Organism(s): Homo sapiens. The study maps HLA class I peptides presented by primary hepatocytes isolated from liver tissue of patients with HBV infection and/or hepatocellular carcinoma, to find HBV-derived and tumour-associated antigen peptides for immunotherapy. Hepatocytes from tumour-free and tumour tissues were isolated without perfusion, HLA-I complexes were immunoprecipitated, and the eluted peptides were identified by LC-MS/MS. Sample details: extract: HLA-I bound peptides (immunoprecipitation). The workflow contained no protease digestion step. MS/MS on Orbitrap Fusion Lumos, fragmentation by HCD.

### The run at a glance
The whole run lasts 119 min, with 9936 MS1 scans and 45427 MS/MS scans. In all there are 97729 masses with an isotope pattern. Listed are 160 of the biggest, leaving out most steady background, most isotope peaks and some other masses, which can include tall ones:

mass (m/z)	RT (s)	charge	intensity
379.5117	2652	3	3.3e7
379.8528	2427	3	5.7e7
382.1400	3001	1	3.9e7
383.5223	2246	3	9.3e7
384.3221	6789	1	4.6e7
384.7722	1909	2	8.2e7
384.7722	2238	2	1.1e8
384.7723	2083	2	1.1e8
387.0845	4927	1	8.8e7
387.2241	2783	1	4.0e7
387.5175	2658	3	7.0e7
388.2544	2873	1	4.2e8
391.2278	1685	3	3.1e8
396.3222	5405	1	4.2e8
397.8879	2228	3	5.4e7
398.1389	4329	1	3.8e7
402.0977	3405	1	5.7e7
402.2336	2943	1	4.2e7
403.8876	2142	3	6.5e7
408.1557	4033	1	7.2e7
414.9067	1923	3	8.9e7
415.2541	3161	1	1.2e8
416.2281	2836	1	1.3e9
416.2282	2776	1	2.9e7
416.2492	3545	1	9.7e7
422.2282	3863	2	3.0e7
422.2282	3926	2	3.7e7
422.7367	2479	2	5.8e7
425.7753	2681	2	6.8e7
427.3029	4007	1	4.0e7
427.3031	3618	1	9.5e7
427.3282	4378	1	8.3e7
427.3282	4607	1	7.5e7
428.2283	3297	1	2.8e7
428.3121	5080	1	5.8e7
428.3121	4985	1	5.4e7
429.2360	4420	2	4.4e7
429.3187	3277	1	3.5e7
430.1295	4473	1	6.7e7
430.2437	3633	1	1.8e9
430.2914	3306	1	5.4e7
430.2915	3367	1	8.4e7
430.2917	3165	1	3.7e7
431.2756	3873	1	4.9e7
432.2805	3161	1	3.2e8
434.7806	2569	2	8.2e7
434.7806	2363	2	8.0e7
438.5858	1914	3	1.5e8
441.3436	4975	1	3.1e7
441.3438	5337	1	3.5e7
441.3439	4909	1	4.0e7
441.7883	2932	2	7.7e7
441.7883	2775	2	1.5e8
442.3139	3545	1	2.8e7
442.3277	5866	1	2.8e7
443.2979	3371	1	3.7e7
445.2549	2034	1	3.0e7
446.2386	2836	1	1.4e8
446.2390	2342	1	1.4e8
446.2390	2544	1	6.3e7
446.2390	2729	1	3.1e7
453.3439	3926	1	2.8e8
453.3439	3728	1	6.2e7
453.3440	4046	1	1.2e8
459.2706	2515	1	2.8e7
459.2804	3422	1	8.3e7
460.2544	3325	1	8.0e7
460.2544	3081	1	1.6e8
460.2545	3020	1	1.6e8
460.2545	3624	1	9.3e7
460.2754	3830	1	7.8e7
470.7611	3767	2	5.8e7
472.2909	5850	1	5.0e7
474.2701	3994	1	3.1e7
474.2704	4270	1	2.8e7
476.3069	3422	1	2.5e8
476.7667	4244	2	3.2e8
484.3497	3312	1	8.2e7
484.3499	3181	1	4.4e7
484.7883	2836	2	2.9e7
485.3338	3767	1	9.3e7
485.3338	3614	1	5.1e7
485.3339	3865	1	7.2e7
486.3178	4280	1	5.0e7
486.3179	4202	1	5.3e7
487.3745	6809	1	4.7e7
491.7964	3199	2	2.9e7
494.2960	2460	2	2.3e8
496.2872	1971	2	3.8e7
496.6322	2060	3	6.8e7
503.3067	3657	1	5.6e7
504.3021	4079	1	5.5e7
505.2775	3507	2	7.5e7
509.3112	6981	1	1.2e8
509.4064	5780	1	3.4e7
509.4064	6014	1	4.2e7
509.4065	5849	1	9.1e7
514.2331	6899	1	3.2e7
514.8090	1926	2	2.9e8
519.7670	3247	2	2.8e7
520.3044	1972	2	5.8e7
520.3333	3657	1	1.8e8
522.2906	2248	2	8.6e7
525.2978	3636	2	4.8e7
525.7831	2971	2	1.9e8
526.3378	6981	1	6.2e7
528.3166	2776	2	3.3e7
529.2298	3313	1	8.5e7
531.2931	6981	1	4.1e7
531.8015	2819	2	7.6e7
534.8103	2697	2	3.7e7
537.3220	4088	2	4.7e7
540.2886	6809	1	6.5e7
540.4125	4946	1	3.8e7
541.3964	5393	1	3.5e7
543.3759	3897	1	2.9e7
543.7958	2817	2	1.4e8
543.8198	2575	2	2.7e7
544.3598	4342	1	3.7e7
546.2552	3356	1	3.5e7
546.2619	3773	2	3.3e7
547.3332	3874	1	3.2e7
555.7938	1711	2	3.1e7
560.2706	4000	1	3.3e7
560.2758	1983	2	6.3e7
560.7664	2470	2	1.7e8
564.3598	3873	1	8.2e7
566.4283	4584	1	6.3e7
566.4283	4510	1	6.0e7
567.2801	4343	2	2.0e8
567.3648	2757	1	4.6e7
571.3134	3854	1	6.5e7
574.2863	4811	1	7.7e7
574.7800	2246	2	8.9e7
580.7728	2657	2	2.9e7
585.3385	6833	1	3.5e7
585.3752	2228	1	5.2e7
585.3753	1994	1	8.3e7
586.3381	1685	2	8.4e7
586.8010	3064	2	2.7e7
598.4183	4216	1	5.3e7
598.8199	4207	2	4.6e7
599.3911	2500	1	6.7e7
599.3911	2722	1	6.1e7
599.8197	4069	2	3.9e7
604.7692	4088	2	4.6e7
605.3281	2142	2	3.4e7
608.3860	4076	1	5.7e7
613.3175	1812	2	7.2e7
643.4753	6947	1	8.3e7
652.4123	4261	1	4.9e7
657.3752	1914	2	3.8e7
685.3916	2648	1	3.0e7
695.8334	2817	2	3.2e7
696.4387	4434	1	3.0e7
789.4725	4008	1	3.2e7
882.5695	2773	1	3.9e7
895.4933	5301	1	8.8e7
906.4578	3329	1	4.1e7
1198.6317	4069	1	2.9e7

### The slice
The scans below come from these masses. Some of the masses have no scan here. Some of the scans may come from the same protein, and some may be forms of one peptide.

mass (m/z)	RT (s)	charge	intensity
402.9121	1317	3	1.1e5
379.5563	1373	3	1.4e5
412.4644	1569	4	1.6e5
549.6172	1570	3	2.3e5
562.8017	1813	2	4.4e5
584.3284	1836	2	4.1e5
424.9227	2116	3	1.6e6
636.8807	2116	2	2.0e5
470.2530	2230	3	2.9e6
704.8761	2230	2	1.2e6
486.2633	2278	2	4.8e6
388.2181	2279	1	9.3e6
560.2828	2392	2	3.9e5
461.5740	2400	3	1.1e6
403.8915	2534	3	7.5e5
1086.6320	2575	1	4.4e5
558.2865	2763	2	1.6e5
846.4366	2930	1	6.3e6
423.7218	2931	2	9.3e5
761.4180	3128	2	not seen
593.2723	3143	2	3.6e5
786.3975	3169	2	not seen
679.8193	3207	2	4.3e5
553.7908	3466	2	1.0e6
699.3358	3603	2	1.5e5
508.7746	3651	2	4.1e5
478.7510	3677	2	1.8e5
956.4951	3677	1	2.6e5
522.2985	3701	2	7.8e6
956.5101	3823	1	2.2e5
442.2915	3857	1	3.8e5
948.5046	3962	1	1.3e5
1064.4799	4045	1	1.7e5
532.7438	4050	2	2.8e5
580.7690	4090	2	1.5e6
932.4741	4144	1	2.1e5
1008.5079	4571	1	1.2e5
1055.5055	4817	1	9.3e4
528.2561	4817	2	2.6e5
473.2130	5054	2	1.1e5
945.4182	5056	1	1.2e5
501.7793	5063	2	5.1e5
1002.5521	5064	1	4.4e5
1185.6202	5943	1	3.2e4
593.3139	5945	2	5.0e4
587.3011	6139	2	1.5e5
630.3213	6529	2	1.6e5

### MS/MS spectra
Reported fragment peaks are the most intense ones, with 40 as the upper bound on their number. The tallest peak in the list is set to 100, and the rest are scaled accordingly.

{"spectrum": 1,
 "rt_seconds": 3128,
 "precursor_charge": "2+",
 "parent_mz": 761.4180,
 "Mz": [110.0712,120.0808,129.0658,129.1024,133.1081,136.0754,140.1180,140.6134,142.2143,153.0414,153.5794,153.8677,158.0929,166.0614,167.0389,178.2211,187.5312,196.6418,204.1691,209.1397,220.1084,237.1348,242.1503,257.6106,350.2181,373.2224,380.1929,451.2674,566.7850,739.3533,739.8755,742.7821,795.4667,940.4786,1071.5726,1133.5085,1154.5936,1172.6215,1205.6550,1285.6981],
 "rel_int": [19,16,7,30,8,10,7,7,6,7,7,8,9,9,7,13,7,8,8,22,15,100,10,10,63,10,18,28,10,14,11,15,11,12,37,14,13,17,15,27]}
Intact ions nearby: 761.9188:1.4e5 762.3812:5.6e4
Peak assignments: {"imm. H": 110.07, "a2": 209.14, "b2": 237.13, "b3": 350.22, "b4": 451.27, "y10": 1071.57, "y11-H2O": 1154.59, "y11": 1172.62, "b11": 1205.66, "y12": 1285.70}
Call: VHLTPEEKTAVNAL
How sure: 90%
Not ruled out: none

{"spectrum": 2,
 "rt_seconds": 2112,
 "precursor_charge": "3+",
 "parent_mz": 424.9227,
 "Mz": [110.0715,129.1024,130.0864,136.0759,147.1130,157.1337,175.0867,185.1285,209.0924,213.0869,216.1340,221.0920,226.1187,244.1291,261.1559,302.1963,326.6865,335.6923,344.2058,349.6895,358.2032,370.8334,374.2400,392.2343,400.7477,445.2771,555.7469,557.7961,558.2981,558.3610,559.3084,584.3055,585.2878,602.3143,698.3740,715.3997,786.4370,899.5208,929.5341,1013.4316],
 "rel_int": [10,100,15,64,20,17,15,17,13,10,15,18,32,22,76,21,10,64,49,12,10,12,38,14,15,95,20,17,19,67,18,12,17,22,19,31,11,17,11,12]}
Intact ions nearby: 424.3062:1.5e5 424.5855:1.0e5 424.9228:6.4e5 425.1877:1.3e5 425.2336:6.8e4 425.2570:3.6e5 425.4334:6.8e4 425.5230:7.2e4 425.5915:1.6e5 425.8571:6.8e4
Peak assignments: {"y1-H2O": 129.10, "y1-NH3": 130.09, "y1": 147.11, "int. LA-CO": 157.13, "int. LA": 185.13, "b2": 216.13, "y2-NH3": 244.13, "y2": 261.16, "b6-NH3^2+": 349.69, "b6^2+": 358.20, "y3": 374.24, "y7-NH3^2+": 392.23, "y7^2+": 400.75, "y4": 445.28, "y5": 558.36, "b5-H2O": 584.31, "b5-NH3": 585.29, "b5": 602.31, "b6-NH3": 698.37, "b6": 715.40, "b8": 899.52, "y8": 929.53}
Call: KSKEEILAINK
How sure: 99%
Not ruled out: none

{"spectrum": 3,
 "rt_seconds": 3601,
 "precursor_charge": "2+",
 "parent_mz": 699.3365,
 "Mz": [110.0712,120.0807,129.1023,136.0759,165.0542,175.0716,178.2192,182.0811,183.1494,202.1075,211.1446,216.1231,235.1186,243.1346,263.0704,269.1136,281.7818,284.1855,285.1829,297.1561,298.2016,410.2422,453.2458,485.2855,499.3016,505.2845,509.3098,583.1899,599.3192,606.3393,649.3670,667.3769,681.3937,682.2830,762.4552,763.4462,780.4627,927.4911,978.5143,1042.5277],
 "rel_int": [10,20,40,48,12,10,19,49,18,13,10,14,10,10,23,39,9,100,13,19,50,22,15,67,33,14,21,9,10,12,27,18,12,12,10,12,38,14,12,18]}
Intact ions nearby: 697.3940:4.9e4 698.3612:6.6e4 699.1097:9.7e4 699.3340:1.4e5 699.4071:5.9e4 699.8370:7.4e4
Peak assignments: {"imm. Y": 136.08, "y1": 182.08, "a2": 183.15, "b2": 211.14, "y2": 269.11, "int. PAQ": 297.16, "b4": 410.24, "int. PAQVG": 453.25, "b5": 509.31, "b7-H2O": 649.37, "b7": 667.38, "b8-H2O": 762.46, "b8-NH3": 763.45, "b8": 780.46, "b9": 927.49, "b10": 1042.53}
Call: LPAQVGTIM[Oxidation]DSSY
How sure: 99%
Not ruled out: none

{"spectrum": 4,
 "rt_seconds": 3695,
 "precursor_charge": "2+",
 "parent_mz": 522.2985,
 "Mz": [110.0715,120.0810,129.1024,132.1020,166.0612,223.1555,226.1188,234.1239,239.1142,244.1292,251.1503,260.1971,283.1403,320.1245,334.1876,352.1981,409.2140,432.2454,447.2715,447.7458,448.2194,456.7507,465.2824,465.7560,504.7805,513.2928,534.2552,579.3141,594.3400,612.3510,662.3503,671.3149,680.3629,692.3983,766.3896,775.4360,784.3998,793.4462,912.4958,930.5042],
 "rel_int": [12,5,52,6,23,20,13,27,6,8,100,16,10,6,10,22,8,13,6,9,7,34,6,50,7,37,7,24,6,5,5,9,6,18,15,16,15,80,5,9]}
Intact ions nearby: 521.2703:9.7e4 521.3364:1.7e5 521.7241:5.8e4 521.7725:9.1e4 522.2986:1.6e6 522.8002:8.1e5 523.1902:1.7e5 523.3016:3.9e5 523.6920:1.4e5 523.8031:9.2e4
Peak assignments: {"imm. H": 110.07, "imm. F": 120.08, "y1": 132.10, "a2": 223.16, "int. HT": 239.11, "int. DK": 244.13, "b2": 251.15, "y2": 260.20, "int. FGD": 320.12, "b3-H2O": 334.19, "b3": 352.20, "y4": 432.25, "b4-H2O": 447.27, "b8-H2O^2+": 447.75, "int. FGDK": 448.22, "b8^2+": 456.75, "b4": 465.28, "y8^2+": 465.76, "precursor-H2O^2+": 513.29, "y5": 579.31, "b5-H2O": 594.34, "b5": 612.35, "y6": 692.40, "b7-H2O": 766.39, "y7-H2O": 775.44, "b7": 784.40, "y7": 793.45, "b8": 912.50, "y8": 930.50}
Call: LHTLFGDKL
How sure: 99%
Not ruled out: none

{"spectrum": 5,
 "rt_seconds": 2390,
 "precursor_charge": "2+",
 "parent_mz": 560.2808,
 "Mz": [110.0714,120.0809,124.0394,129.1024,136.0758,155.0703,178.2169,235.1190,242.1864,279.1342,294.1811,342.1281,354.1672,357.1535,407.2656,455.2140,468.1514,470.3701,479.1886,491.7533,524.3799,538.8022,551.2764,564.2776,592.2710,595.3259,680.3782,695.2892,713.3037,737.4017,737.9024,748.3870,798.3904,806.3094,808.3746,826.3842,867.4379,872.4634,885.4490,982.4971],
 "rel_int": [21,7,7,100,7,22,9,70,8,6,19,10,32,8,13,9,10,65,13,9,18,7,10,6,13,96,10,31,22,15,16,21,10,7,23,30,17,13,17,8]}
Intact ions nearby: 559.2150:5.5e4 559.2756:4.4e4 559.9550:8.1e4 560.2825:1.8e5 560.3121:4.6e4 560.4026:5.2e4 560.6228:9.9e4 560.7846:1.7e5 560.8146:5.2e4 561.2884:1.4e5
Peak assignments: {"imm. H": 110.07, "imm. F": 120.08, "b2": 235.12, "int. IK": 242.19, "y2": 294.18, "int. PED": 342.13, "b3-H2O": 354.17, "b6^2+": 357.15, "y3": 407.27, "int. PEDI": 455.21, "int. HPED": 479.19, "y8^2+": 491.75, "precursor-H2O^2+": 551.28, "b6-H2O": 695.29, "b6": 713.30, "y6": 748.39, "a7": 798.39, "b7-H2O": 808.37, "b7": 826.38, "y7-H2O": 867.44, "y7": 885.45, "y8": 982.50}
Call: HPHPEDIKF
How sure: 98%
Not ruled out: none

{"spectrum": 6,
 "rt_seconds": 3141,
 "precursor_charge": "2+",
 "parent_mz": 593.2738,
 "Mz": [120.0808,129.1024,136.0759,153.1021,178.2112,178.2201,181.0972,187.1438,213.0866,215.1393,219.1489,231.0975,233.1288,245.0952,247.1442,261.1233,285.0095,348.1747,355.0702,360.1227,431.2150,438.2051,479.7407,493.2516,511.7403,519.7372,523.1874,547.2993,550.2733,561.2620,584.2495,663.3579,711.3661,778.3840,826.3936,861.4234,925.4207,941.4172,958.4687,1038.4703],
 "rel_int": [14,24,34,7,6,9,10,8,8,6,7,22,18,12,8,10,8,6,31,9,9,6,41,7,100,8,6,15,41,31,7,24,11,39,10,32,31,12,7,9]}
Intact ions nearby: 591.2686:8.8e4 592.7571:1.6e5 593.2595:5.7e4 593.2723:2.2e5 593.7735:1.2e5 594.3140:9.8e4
Peak assignments: {"imm. F": 120.08, "imm. Y": 136.08, "a2": 233.13, "int. PM[Oxidation]": 245.10, "b2": 261.12, "int. PM[Oxidation]D": 360.12, "y9-CH4SO^2+": 479.74, "y4": 493.25, "y9^2+": 511.74, "b4": 523.19, "y5": 550.27, "y6": 663.36, "y7": 778.38, "y8-CH4SO": 861.42, "y8": 925.42, "y9-CH4SO": 958.47}
Call: YPM[Oxidation]DLGGRNF
How sure: 98%
Not ruled out: none

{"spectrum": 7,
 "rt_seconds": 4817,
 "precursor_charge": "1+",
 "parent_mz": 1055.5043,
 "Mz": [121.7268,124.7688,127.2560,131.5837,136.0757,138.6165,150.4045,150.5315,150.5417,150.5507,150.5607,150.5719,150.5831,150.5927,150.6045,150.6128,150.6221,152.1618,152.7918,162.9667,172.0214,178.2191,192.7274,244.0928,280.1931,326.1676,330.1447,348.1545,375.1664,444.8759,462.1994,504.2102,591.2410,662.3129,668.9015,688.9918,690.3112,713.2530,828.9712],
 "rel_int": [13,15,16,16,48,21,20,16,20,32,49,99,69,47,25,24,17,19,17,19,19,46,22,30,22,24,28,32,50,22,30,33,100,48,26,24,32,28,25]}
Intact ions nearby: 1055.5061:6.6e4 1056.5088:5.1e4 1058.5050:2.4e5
Peak assignments: {"imm. Y": 136.08, "b3": 348.15, "b4": 462.20, "b5": 591.24, "a6": 662.31, "b6": 690.31}
Call: SPYNEVLSF
How sure: 95%
Not ruled out: none

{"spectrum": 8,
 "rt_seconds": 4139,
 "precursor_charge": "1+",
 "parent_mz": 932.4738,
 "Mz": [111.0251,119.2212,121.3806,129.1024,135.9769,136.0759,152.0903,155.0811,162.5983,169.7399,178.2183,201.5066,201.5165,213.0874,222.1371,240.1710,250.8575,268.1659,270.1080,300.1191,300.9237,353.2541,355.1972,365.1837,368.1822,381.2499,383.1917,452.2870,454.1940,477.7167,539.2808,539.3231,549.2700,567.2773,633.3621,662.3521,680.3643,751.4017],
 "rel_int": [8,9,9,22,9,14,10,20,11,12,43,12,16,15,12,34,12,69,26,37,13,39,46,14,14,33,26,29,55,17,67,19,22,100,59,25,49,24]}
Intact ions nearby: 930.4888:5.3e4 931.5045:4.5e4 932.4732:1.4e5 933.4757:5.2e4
Peak assignments: {"imm. Y": 136.08, "int. PGI": 268.17, "int. DPG": 270.11, "b3": 300.12, "int. PGIL": 381.25, "int. DPGI": 383.19, "int. PGILA": 452.29, "b5": 454.19, "a6": 539.28, "b6-H2O": 549.27, "b6": 567.28, "y6": 633.36, "b7-H2O": 662.35, "b7": 680.36, "b8": 751.40}
Call: SPDPGILAY
How sure: 99%
Not ruled out: none

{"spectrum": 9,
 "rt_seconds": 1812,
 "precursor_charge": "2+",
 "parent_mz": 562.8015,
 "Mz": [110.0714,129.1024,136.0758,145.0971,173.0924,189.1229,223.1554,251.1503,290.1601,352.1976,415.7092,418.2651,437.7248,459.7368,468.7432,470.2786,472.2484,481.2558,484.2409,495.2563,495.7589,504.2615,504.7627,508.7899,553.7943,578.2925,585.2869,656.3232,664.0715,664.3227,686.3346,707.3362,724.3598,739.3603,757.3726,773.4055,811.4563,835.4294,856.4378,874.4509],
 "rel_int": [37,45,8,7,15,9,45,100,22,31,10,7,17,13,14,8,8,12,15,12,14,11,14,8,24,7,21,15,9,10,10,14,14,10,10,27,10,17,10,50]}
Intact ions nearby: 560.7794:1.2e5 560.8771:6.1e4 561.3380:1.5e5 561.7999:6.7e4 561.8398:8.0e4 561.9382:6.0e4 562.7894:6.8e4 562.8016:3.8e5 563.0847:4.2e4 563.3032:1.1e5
Peak assignments: {"imm. H": 110.07, "int. TA-CO": 145.10, "int. TA": 173.09, "y2": 189.12, "a2": 223.16, "b2": 251.15, "b3": 352.20, "y4": 418.27, "y8^2+": 437.72, "b8-H2O^2+": 459.74, "b8^2+": 468.74, "int. PEEK": 484.24, "b9-H2O^2+": 495.26, "b9-H2O^2+ iso1": 495.76, "b9^2+": 504.26, "precursor-H2O^2+": 553.79, "b5": 578.29, "int. PEEKT": 585.29, "int. PEEKTA": 656.32, "b6": 707.34, "y7": 773.41, "b7": 835.43, "y8-H2O": 856.44, "y8": 874.45}
Call: HLTPEEKTAV
How sure: 99%
Not ruled out: none

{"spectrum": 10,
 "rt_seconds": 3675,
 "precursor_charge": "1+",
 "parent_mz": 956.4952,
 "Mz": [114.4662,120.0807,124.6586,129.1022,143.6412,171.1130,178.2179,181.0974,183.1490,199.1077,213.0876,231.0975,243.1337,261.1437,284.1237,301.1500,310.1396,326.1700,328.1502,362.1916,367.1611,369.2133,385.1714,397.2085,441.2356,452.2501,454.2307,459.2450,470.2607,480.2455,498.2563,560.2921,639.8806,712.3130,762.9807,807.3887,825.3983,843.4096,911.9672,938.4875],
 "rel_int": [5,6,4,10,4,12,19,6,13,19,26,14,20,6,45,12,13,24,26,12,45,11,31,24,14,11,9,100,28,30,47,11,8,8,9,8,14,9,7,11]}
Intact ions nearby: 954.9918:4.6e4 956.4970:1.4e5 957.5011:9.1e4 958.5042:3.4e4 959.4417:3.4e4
Peak assignments: {"int. TP-CO": 171.11, "int. TP-H2O": 181.10, "a2": 183.15, "int. TP": 199.11, "int. PD": 213.09, "int. TE": 231.10, "y2-H2O": 243.13, "y2": 261.14, "int. PDA": 284.12, "int. PTE-H2O": 310.14, "b3": 326.17, "int. PTE": 328.15, "y3": 362.19, "a4": 369.21, "int. PDAT": 385.17, "b4": 397.21, "y4-H2O": 441.24, "y4": 459.25, "a5": 470.26, "b5-H2O": 480.25, "b5": 498.26, "y5": 560.29, "b8-H2O": 807.39, "b8": 825.40, "y8": 843.41, "precursor-H2O": 938.49}
Call: LPDATPTEL
How sure: 99%
Not ruled out: none

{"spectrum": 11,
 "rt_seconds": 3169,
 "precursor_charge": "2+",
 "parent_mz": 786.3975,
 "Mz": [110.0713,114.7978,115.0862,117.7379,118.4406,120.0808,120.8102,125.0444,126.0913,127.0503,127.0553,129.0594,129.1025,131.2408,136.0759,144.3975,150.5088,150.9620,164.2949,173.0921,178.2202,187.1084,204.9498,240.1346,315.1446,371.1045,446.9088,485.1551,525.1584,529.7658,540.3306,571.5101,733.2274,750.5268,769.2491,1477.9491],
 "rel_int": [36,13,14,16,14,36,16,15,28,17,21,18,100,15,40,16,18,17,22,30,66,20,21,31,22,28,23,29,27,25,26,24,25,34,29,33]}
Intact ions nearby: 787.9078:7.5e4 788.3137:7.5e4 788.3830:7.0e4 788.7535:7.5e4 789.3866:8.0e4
Peak assignments: none made
Call: none found

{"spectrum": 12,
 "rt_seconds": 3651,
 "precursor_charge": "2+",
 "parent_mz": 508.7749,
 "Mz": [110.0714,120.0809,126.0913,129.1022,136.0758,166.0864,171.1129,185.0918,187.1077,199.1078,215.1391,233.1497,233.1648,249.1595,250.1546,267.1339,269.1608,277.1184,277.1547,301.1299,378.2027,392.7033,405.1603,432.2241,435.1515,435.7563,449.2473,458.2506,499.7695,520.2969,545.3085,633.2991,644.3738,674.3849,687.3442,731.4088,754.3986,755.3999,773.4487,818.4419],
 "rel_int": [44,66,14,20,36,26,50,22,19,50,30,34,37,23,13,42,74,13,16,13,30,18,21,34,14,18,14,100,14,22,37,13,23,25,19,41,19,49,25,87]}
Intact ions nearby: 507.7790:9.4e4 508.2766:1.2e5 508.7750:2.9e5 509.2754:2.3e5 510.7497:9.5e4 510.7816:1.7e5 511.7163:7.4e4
Peak assignments: {"imm. H": 110.07, "imm. Y": 136.08, "a2": 171.11, "int. PS": 185.09, "int. SV": 187.11, "b2": 199.11, "int. IY-CO": 249.16, "y2": 269.16, "int. IY": 277.15, "int. YH": 301.13, "y3": 432.22, "y8-H2O^2+": 449.25, "y8^2+": 458.25, "precursor-H2O^2+": 499.77, "y4": 545.31, "y5": 644.37, "y6": 731.41, "y7": 818.44}
Call: TPSSVIYHL
How sure: 99%
Not ruled out: none

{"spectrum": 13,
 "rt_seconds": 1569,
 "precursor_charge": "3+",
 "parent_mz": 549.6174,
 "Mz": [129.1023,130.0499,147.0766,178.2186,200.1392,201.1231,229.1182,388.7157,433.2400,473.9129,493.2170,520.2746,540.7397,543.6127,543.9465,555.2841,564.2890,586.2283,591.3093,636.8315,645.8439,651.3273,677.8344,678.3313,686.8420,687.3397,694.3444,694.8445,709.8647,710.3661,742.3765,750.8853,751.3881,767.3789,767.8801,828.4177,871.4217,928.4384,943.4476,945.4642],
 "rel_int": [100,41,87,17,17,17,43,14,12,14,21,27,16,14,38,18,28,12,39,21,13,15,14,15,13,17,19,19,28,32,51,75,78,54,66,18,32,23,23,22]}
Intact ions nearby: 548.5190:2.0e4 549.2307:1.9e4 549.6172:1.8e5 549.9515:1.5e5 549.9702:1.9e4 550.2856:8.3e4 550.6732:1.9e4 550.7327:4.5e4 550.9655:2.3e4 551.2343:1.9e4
Peak assignments: {"y1-NH3": 130.05, "y1": 147.08, "int. KA": 200.14, "a2": 201.12, "b2": 229.12, "y8^2+": 388.72, "y4": 433.24, "y5": 520.27, "precursor-H2O^3+": 543.61, "precursor-NH3^3+": 543.95, "b10-H2O^2+": 555.28, "b10^2+": 564.29, "y6": 591.31, "y12-NH3^2+": 636.83, "b12^2+": 651.33, "b13-H2O^2+": 677.83, "b13-NH3^2+": 678.33, "b13^2+": 686.84, "b13^2+ iso1": 687.34, "y13^2+": 709.86, "y13^2+ iso1": 710.37, "b6": 742.38, "b14^2+": 750.89, "b14^2+ iso1": 751.39, "y14^2+": 767.38, "y14^2+ iso1": 767.88, "b7": 871.42, "b8": 928.44}
Call: LDELRDEGKASSAKQ
How sure: 99%
Not ruled out: none

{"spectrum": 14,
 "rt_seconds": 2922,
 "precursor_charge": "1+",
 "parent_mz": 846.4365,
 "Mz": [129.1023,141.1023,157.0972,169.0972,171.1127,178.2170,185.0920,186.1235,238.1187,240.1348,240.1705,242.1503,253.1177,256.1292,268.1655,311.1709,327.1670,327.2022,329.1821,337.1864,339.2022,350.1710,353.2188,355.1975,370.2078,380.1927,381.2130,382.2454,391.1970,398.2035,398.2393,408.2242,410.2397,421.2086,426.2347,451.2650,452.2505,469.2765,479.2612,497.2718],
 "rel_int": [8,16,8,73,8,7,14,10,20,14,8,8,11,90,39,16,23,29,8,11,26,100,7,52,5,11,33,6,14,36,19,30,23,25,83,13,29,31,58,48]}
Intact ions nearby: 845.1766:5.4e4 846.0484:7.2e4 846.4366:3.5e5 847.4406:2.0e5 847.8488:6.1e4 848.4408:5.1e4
Peak assignments: {"int. PA-CO": 141.10, "a2": 157.10, "int. PA": 169.10, "int. AV": 171.11, "b2": 185.09, "int. AAP": 240.13, "int. AVA": 242.15, "y2": 253.12, "b3": 256.13, "int. PAV": 268.17, "int. AAPA": 311.17, "a4": 327.20, "b4-H2O": 337.19, "int. PAVA": 339.20, "y3": 350.17, "b4": 355.20, "a5": 398.24, "b5-H2O": 408.22, "int. PAVAA": 410.24, "y4": 421.21, "b5": 426.23, "a6": 469.28, "b6-H2O": 479.26, "b6": 497.27}
Call: SPAVAAPAY
How sure: 99%
Not ruled out: none

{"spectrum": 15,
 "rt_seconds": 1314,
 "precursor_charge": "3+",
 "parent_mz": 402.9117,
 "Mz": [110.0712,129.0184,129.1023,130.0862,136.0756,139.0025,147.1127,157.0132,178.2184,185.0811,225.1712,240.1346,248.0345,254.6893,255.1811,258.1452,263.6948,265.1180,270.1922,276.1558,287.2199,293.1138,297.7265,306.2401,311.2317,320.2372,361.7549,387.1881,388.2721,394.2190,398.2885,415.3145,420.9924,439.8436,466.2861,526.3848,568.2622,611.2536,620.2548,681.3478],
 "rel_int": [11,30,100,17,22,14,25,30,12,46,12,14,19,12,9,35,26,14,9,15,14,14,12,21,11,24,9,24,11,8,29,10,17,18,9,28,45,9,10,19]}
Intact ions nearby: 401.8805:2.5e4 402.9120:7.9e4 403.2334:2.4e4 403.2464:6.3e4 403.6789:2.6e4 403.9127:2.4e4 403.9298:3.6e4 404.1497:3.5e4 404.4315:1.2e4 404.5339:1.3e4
Peak assignments: {"y1-H2O": 129.10, "y1-NH3": 130.09, "imm. Y": 136.08, "y1": 147.11, "b4-H2O^2+": 254.69, "b4-NH3^2+": 255.18, "y2-H2O": 258.15, "b4^2+": 263.69, "int. YE-CO": 265.12, "b2": 270.19, "y2": 276.16, "int. YE": 293.11, "b5-H2O^2+": 311.23, "b5^2+": 320.24, "y3-H2O": 387.19, "b3": 398.29, "b7^2+": 466.29, "b4": 526.38, "y4": 568.26, "y5": 681.35}
Call: RIKKIYEEK
How sure: 99%
Not ruled out: none

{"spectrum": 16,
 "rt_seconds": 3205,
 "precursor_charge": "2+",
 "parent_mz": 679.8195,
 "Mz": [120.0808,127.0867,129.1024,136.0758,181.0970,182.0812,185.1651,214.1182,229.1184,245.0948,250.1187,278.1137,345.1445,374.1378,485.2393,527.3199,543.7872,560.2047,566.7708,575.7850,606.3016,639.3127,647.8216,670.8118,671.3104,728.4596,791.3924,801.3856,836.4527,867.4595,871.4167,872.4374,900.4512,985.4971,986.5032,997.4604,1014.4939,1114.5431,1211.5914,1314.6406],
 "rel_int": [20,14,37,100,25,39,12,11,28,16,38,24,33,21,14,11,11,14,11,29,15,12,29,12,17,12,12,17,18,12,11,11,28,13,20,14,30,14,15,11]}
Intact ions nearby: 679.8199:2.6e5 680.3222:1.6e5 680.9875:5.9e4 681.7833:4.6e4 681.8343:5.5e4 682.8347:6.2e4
Peak assignments: {"imm. Y": 136.08, "b2-CH4SO": 181.10, "y1": 182.08, "int. VN": 214.12, "b2": 245.09, "int. NY-CO": 250.12, "int. NY": 278.11, "y2": 345.14, "b3": 374.14, "b5": 560.20, "y10^2+": 606.30, "precursor-CH4SO^2+": 647.82, "precursor-H2O^2+": 670.81, "precursor-NH3^2+": 671.31, "b7": 801.39, "b8-CH4SO": 836.45, "b8": 900.45, "y8": 985.50, "a9": 986.50, "b9-NH3": 997.46, "b9": 1014.49, "y9": 1114.54, "y10": 1211.59}
Call: M[Oxidation]PEGEKLVNYY
How sure: 99%
Not ruled out: none

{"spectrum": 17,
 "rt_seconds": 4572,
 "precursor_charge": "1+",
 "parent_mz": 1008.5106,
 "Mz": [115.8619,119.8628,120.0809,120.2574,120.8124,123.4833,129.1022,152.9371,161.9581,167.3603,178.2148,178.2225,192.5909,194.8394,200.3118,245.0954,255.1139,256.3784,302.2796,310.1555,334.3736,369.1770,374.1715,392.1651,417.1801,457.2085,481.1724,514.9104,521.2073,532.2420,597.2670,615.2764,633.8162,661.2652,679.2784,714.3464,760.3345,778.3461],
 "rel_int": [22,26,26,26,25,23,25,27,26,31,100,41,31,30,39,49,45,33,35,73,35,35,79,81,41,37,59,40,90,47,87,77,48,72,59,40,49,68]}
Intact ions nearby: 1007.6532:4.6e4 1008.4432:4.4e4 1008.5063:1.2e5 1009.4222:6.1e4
Peak assignments: {"imm. F": 120.08, "b2": 245.10, "int. PFE": 374.17, "b3": 392.17, "b4-CH4SO": 457.21, "b4": 521.21, "int. PFESA": 532.24, "b6-CH4SO": 615.28, "b6-H2O": 661.27, "b6": 679.28, "b7-CH4SO": 714.35, "b7-H2O": 760.33, "b7": 778.35}
Call: M[Oxidation]PFESAVVI
How sure: 99%
Not ruled out: none

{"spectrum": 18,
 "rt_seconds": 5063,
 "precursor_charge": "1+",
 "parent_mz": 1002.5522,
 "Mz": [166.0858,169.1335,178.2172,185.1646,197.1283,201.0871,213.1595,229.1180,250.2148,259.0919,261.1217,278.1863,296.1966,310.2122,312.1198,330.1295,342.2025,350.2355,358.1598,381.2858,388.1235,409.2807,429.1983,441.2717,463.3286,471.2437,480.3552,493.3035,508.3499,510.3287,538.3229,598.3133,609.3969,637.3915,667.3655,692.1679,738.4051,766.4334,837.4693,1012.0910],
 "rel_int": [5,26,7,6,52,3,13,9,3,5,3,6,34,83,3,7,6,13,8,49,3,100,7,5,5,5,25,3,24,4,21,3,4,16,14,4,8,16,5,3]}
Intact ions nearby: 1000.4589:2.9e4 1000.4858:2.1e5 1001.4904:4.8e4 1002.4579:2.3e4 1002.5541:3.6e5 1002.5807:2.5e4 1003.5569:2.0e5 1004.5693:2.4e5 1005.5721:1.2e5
Peak assignments: {"y1": 166.09, "a2": 169.13, "int. VL-CO": 185.16, "b2": 197.13, "int. EA": 201.09, "int. VL": 213.16, "int. VE": 229.12, "int. EE": 259.09, "b3": 296.20, "int. PVL": 310.21, "int. EEA-H2O": 312.12, "int. EEA": 330.13, "int. LVE": 342.20, "int. VEE": 358.16, "a4": 381.29, "b4": 409.28, "int. VEEA": 429.20, "int. VLVE": 441.27, "int. LVEE": 471.24, "a5": 480.36, "b5": 508.35, "int. PVLVE": 538.32, "a6": 609.40, "b6": 637.39, "int. PVLVEE": 667.37, "b7": 766.43, "b8": 837.47}
Call: VPVLVEEAF
How sure: 99%
Not ruled out: none

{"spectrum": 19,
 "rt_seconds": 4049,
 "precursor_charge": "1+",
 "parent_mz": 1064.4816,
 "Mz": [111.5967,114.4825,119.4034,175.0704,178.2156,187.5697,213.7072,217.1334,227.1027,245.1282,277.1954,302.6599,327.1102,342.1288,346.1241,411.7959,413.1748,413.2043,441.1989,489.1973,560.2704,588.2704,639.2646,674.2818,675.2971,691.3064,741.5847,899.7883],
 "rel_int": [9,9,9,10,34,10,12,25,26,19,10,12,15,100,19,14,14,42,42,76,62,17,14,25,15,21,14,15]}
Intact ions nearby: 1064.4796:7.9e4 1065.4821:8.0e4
Peak assignments: {"a2": 217.13, "b2": 245.13, "int. PED": 342.13, "int. SEE": 346.12, "int. PEDV": 441.20, "b4": 489.20, "a5": 560.27, "b5": 588.27, "b6": 675.30}
Call: FPEDVSEEL
How sure: 99%
Not ruled out: none

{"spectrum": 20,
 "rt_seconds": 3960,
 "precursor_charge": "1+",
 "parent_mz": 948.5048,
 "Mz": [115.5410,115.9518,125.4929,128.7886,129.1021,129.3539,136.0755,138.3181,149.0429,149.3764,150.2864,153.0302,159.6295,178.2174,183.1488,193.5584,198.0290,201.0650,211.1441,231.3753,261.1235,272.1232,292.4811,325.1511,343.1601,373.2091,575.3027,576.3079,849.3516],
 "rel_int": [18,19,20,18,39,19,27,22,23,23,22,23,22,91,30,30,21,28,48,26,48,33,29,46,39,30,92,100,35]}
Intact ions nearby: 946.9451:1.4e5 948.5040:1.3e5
Peak assignments: {"imm. Y": 136.08, "a2": 183.15, "b2": 211.14, "int. TGPS": 343.16, "y4": 373.21, "y6": 575.30, "b5": 576.31}
Call: IPYTTGPSL
How sure: 70%
Not ruled out: none

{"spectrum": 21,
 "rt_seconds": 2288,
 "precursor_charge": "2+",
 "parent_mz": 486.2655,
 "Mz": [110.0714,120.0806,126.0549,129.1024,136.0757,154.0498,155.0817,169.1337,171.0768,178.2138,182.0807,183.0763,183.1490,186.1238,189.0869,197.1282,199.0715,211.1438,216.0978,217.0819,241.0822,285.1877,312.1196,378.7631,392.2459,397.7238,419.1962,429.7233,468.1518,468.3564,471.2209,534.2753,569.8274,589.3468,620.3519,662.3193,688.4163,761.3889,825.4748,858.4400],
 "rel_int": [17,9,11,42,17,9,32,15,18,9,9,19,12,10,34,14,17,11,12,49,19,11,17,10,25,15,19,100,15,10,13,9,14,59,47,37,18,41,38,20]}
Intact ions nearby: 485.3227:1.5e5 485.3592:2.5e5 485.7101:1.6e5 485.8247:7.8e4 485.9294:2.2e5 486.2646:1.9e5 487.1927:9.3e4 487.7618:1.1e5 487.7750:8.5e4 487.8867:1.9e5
Peak assignments: {"a2": 183.15, "b2": 211.14, "y8-CH4SO^2+": 397.72, "y4": 419.20, "y8^2+": 429.72, "y6": 662.32, "y7": 761.39, "y8": 858.44}
Call: LPVDKPVGM[Oxidation]
How sure: 99%
Not ruled out: none

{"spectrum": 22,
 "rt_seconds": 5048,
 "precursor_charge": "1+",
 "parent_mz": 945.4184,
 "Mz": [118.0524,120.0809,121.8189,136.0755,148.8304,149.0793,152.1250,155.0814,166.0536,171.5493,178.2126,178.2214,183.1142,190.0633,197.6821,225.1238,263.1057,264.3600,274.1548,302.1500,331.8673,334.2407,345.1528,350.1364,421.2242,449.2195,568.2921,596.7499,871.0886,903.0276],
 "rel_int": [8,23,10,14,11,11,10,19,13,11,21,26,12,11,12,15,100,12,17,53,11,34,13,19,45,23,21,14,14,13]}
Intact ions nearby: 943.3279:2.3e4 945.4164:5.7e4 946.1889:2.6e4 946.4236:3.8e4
Peak assignments: {"imm. F": 120.08, "int. PG": 155.08, "y1": 166.05, "y2": 263.11, "a3": 274.15, "b3": 302.15, "y3": 350.14, "a4": 421.22, "b4": 449.22}
Call: FPGFFSPM[Oxidation]
How sure: 99%
Not ruled out: none

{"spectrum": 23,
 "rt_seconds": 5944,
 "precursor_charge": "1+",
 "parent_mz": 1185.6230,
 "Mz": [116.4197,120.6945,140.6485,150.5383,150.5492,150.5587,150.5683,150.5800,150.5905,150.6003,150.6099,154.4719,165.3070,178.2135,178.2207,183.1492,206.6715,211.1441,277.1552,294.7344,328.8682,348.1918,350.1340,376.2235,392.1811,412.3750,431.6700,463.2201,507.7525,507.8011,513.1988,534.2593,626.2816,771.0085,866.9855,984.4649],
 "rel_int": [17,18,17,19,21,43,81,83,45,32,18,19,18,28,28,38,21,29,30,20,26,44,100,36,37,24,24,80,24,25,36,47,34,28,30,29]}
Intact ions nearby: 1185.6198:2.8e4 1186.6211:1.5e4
Peak assignments: {"b2": 277.16, "b3": 348.19, "y3": 376.22, "b4": 463.22, "b5": 626.28}
Call: IYADYIAPLF
How sure: 98%
Not ruled out: none

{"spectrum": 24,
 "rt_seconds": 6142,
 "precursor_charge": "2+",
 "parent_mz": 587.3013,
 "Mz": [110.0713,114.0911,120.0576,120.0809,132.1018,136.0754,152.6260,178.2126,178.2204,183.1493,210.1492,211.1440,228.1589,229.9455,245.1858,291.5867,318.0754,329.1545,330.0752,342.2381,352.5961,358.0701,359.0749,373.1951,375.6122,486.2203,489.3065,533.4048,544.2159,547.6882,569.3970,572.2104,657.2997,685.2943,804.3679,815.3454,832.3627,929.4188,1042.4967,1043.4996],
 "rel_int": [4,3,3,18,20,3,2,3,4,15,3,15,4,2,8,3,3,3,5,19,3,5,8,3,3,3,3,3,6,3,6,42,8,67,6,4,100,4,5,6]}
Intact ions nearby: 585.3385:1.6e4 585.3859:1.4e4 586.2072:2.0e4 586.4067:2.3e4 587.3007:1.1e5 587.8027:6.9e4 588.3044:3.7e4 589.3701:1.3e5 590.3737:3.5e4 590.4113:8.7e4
Peak assignments: {"y1-H2O": 114.09, "imm. F": 120.08, "y1": 132.10, "imm. Y": 136.08, "int. PI-CO": 183.15, "int. PI": 211.14, "y2": 245.19, "y3": 342.24, "y4": 489.31, "a5": 657.30, "b5": 685.29, "a6": 804.37, "b6": 832.36, "b7": 929.42, "b8": 1042.50, "b8 iso1": 1043.50}
Call: DYSRYFPII
How sure: 99%
Not ruled out: none

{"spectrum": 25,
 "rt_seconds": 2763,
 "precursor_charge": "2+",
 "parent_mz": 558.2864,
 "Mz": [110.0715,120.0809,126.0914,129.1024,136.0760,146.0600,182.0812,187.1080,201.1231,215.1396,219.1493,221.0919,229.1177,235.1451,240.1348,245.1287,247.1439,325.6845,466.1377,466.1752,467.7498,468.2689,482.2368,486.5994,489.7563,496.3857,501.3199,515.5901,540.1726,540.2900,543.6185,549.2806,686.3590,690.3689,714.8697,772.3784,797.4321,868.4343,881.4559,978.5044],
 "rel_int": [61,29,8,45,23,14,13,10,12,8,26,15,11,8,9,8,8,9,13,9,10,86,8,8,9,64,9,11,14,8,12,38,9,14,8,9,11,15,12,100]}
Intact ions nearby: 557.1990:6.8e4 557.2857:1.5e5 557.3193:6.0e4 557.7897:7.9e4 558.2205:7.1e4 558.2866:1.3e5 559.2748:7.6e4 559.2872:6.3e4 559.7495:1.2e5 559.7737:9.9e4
Peak assignments: {"imm. H": 110.07, "imm. F": 120.08, "imm. Y": 136.08, "y1": 182.08, "b8^2+": 467.75, "y8^2+": 489.76, "precursor-H2O^2+": 549.28, "b6": 690.37, "y7": 881.46, "y8": 978.50}
Call: HPARVEPFY
How sure: 98%
Not ruled out: none

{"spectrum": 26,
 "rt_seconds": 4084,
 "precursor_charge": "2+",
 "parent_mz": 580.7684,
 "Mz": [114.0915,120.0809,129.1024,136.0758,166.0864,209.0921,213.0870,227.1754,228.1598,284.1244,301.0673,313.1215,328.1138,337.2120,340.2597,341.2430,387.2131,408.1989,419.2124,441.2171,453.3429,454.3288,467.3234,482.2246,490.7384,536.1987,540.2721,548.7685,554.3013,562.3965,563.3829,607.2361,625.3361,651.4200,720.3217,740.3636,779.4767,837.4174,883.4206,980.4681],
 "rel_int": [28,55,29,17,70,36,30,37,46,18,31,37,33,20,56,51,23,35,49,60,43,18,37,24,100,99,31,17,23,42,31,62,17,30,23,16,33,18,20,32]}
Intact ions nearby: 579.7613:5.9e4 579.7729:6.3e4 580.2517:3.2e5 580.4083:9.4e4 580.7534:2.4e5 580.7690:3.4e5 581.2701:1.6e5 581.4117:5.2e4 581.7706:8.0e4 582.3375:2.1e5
Peak assignments: {"imm. F": 120.08, "y1": 166.09, "b2": 209.09, "int. PDA": 284.12, "y2": 313.12, "int. DPD": 328.11, "y7-CH4SO^2+": 387.21, "y7^2+": 419.21, "y3": 441.22, "b5": 536.20, "precursor-CH4SO^2+": 548.77, "y4": 554.30, "b6": 607.24, "y5": 625.34, "b7": 720.32, "y6": 740.36, "y7": 837.42}
Call: [Gln->pyro-Glu]-QPDPDAIKM[Oxidation]F
How sure: 99%
Not ruled out: none

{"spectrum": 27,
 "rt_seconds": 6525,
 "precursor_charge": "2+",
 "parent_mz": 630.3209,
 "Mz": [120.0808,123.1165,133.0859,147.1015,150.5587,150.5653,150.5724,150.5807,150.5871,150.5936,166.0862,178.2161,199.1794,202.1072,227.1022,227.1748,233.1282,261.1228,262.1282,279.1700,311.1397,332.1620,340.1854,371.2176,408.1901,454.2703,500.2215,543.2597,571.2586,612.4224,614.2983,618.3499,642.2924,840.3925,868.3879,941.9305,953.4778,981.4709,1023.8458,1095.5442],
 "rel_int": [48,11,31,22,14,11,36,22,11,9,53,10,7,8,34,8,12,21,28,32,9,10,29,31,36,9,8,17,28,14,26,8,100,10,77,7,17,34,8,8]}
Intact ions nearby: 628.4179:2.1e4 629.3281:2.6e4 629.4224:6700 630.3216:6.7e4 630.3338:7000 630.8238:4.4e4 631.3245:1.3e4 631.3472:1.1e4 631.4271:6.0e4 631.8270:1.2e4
Peak assignments: {"imm. F": 120.08, "y1": 166.09, "int. LL-CO": 199.18, "int. PE": 227.10, "int. LL": 227.17, "a2": 233.13, "b2": 261.12, "y2": 279.17, "int. YF": 311.14, "int. YAP": 332.16, "int. PEL": 340.19, "b3": 408.19, "a4": 543.26, "b4": 571.26, "a5": 614.30, "y5": 618.35, "b5": 642.29, "a7": 840.39, "b7": 868.39, "a8": 953.48, "b8": 981.47}
Call: PYFYAPELLF
How sure: 99%
Not ruled out: none

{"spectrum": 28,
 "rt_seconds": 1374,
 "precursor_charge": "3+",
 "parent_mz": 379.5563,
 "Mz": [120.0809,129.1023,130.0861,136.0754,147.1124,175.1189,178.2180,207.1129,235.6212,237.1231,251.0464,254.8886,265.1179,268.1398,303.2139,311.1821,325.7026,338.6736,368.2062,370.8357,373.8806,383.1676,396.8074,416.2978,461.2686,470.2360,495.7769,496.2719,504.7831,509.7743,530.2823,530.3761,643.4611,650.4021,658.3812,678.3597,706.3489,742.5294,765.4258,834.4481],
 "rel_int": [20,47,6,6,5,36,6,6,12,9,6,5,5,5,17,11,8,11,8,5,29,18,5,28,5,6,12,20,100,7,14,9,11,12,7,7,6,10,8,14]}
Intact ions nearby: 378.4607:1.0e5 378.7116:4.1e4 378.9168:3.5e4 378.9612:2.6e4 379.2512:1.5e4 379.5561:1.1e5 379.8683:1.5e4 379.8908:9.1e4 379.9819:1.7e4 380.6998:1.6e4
Peak assignments: {"imm. F": 120.08, "y1": 175.12, "b4-NH3^2+": 235.62, "y2": 303.21, "y5^2+": 325.70, "precursor-NH3^3+": 373.88, "y3": 416.30, "y7^2+": 461.27, "b4-NH3": 470.24, "y8-H2O^2+": 495.78, "y8-NH3^2+": 496.27, "y8^2+": 504.78, "y5": 650.40, "y6": 765.43, "b7": 834.45}
Call: KSRDSFLKR
How sure: 99%
Not ruled out: none

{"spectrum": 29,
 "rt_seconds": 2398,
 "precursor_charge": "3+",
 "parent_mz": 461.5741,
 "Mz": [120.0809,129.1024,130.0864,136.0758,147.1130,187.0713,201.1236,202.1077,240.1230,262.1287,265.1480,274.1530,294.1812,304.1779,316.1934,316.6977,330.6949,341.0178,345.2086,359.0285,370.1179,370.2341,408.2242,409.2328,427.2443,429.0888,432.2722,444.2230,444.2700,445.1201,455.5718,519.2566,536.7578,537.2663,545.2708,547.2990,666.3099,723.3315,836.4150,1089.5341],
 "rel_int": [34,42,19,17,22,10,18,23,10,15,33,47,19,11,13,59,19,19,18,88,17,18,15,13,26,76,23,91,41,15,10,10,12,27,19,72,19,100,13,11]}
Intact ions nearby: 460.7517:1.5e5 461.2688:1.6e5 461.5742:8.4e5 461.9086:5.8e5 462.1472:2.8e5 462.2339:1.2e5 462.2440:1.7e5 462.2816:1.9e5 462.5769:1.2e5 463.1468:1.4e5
Peak assignments: {"imm. F": 120.08, "y1-H2O": 129.10, "y1-NH3": 130.09, "y1": 147.11, "int. GE": 187.07, "b4-H2O^2+": 265.15, "b4^2+": 274.15, "y2": 294.18, "b2": 304.18, "b5^2+": 330.69, "y3": 408.22, "b3": 432.27, "precursor-H2O^3+": 455.57, "y4-H2O": 519.26, "b9-NH3^2+": 536.76, "y4": 537.27, "b9^2+": 545.27, "b4": 547.30, "y5": 666.31, "y6": 723.33, "y7": 836.42, "b9": 1089.53}
Call: RFKDLGEENFK
How sure: 99%
Not ruled out: none

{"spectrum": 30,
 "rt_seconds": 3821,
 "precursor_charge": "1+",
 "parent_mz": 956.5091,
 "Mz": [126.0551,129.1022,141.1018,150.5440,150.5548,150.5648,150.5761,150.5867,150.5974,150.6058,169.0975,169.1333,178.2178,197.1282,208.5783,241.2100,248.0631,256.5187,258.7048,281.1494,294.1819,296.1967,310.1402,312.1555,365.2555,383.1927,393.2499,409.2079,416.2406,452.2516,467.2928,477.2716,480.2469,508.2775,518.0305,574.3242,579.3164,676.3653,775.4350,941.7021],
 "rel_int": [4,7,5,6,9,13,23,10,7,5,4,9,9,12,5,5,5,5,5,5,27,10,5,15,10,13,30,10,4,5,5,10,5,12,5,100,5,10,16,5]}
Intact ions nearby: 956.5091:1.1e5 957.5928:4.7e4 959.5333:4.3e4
Peak assignments: {"a2": 141.10, "b2": 169.10, "y2": 281.15, "int. PPV": 294.18, "int. PVV": 296.20, "int. DPP": 310.14, "int. PVD": 312.16, "b4": 383.19, "int. PPVV": 393.25, "int. PVDP": 409.21, "a5": 452.25, "y4": 477.27, "b5": 480.25, "y5": 574.32, "b7": 676.37, "b8": 775.44}
Call: APVDPPVVY
How sure: 99%
Not ruled out: none

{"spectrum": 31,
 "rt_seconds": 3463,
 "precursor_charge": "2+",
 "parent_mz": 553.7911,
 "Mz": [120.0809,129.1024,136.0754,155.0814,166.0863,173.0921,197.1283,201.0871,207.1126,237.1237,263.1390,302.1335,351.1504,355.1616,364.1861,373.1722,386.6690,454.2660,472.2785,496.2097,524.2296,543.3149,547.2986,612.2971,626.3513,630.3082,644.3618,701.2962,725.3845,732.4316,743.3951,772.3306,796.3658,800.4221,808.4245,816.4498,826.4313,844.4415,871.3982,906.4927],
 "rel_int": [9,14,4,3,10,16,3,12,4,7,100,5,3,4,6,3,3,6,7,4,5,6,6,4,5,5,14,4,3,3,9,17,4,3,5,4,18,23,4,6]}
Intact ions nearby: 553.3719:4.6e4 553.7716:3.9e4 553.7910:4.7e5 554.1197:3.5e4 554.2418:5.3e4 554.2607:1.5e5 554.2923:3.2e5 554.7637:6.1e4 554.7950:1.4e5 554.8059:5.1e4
Peak assignments: {"imm. F": 120.08, "y1": 166.09, "a2": 173.09, "b2": 201.09, "y2": 263.14, "b3": 302.13, "b4-H2O": 355.16, "y3": 364.19, "b4": 373.17, "int. KELT": 472.28, "b6-H2O": 612.30, "b6": 630.31, "b7-H2O": 725.38, "b7": 743.40, "a8": 816.45, "b8-H2O": 826.43, "b8": 844.44, "y8": 906.49}
Call: AETAKELTPF
How sure: 99%
Not ruled out: none

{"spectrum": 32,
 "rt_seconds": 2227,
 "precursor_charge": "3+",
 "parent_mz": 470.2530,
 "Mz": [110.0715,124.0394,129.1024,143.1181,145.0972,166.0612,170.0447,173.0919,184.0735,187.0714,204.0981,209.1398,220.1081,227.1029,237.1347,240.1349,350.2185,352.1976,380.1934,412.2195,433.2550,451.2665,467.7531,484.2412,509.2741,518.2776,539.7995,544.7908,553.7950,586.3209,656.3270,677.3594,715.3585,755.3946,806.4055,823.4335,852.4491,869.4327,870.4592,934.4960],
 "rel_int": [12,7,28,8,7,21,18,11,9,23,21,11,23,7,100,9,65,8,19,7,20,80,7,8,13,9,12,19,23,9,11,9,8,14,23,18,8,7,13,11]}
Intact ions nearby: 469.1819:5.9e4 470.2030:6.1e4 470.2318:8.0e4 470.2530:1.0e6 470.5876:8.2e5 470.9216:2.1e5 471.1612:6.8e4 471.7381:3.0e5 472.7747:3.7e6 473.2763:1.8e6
Compared with scan 1, this peptide measures about 113.08 Da lighter. Recurring here: scan 1's b2, b3 and b4.
Peak assignments: {"imm. H": 110.07, "int. TA-CO": 145.10, "int. TA": 173.09, "y2-NH3": 187.07, "y2": 204.10, "a2": 209.14, "int. PE": 227.10, "b2": 237.13, "b3": 350.22, "int. HLT": 352.20, "b4-H2O": 433.26, "b4": 451.27, "b8^2+": 467.75, "int. PEEK": 484.24, "b9-H2O^2+": 509.27, "b9^2+": 518.28, "b10-H2O^2+": 544.79, "b10^2+": 553.80, "y6-NH3": 586.32, "int. PEEKTA": 656.33, "b6": 677.36, "y7-NH3": 715.36, "b7": 806.41, "b8": 934.50}
Call: VHLTPEEKTAVNA
How sure: 99%
Not ruled out: none

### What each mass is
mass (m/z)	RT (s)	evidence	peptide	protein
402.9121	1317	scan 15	RIKKIYEEK	HDLBP
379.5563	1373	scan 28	KSRDSFLKR	RPL21
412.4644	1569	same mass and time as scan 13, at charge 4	LDELRDEGKASSAKQ	ALB
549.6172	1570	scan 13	LDELRDEGKASSAKQ	ALB
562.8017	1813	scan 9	HLTPEEKTAV	HBD (or a close relative)
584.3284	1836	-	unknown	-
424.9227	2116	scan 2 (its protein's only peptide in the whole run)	KSKEEILAINK	CES2 (rests on one peptide)
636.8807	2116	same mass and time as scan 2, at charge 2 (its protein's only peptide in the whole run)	KSKEEILAINK	CES2 (rests on one peptide)
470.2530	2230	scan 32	VHLTPEEKTAVNA	HBD (or a close relative)
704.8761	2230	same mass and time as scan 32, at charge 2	VHLTPEEKTAVNA	HBD (or a close relative)
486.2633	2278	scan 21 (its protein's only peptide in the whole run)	LPVDKPVGM[Oxidation]	APBB2 (rests on one peptide)
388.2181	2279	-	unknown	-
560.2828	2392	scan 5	HPHPEDIKF	CARD8
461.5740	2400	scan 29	RFKDLGEENFK	ALB
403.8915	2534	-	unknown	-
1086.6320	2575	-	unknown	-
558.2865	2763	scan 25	HPARVEPFY	CARD8
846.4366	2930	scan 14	SPAVAAPAY	HSPB1
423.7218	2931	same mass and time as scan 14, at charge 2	SPAVAAPAY	HSPB1
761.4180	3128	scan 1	VHLTPEEKTAVNAL	HBD (or a close relative)
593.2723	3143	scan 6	YPM[Oxidation]DLGGRNF	DERL1
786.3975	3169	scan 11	unknown	-
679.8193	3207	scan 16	M[Oxidation]PEGEKLVNYY	TBC1D9B
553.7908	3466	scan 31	AETAKELTPF	GLYAT
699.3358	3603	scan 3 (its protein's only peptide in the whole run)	LPAQVGTIM[Oxidation]DSSY	BMP2K (rests on one peptide)
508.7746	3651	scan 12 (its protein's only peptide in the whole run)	TPSSVIYHL	TRPM2 (rests on one peptide)
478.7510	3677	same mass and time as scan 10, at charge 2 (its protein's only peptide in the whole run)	LPDATPTEL	GC (rests on one peptide)
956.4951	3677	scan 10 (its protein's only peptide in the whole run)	LPDATPTEL	GC (rests on one peptide)
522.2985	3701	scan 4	LHTLFGDKL	ALB
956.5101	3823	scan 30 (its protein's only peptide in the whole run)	APVDPPVVY	PHC3 (rests on one peptide)
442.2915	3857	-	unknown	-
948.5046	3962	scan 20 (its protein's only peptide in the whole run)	IPYTTGPSL (uncertain)	SLCO5A1, if the peptide is right (rests on one peptide)
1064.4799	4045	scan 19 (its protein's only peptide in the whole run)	FPEDVSEEL	RDX (rests on one peptide)
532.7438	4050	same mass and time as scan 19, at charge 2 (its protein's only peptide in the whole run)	FPEDVSEEL	RDX (rests on one peptide)
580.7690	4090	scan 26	[Gln->pyro-Glu]-QPDPDAIKM[Oxidation]F	CELF2
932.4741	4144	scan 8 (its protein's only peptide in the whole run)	SPDPGILAY	PNPLA8 (rests on one peptide)
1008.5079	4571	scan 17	M[Oxidation]PFESAVVI	TBC1D9B
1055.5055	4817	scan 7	SPYNEVLSF	ZMPSTE24
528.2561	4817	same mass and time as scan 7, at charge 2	SPYNEVLSF	ZMPSTE24
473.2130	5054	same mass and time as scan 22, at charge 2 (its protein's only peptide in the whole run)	FPGFFSPM[Oxidation]	FGA (rests on one peptide)
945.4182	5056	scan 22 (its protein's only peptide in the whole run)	FPGFFSPM[Oxidation]	FGA (rests on one peptide)
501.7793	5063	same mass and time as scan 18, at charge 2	VPVLVEEAF	FLII
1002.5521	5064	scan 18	VPVLVEEAF	FLII
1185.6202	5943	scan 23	IYADYIAPLF	ZMPSTE24
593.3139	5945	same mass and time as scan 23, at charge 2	IYADYIAPLF	ZMPSTE24
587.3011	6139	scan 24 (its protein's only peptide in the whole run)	DYSRYFPII	KRT25 (or a close relative), a contaminant (rests on one peptide)
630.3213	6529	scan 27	PYFYAPELLF	ALB

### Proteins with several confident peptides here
- Scans 1, 9 and 32: 3 peptides of Hemoglobin subunit delta (HBD, P02042). These scans cover residues 2-15 of its 147 residues.
- Scans 4, 13, 27 and 29: 4 peptides of Albumin (ALB, P02768). These scans cover residues 34-44, 90-98, 171-180 and 206-220 of its 609 residues.
- Scans 5 and 25: 2 peptides of Caspase recruitment domain-containing protein 8 (CARD8, Q9Y2G2). These scans cover residues 280-288 and 324-332 of its 537 residues.
- Scans 7 and 23: 2 peptides of CAAX prenyl protease 1 homolog (ZMPSTE24, O75844). These scans cover residues 214-223 and 397-405 of its 475 residues.
- Scans 16 and 17: 2 peptides of TBC1 domain family member 9B (TBC1D9B, Q66K14). These scans cover residues 150-160 and 679-687 of its 1250 residues.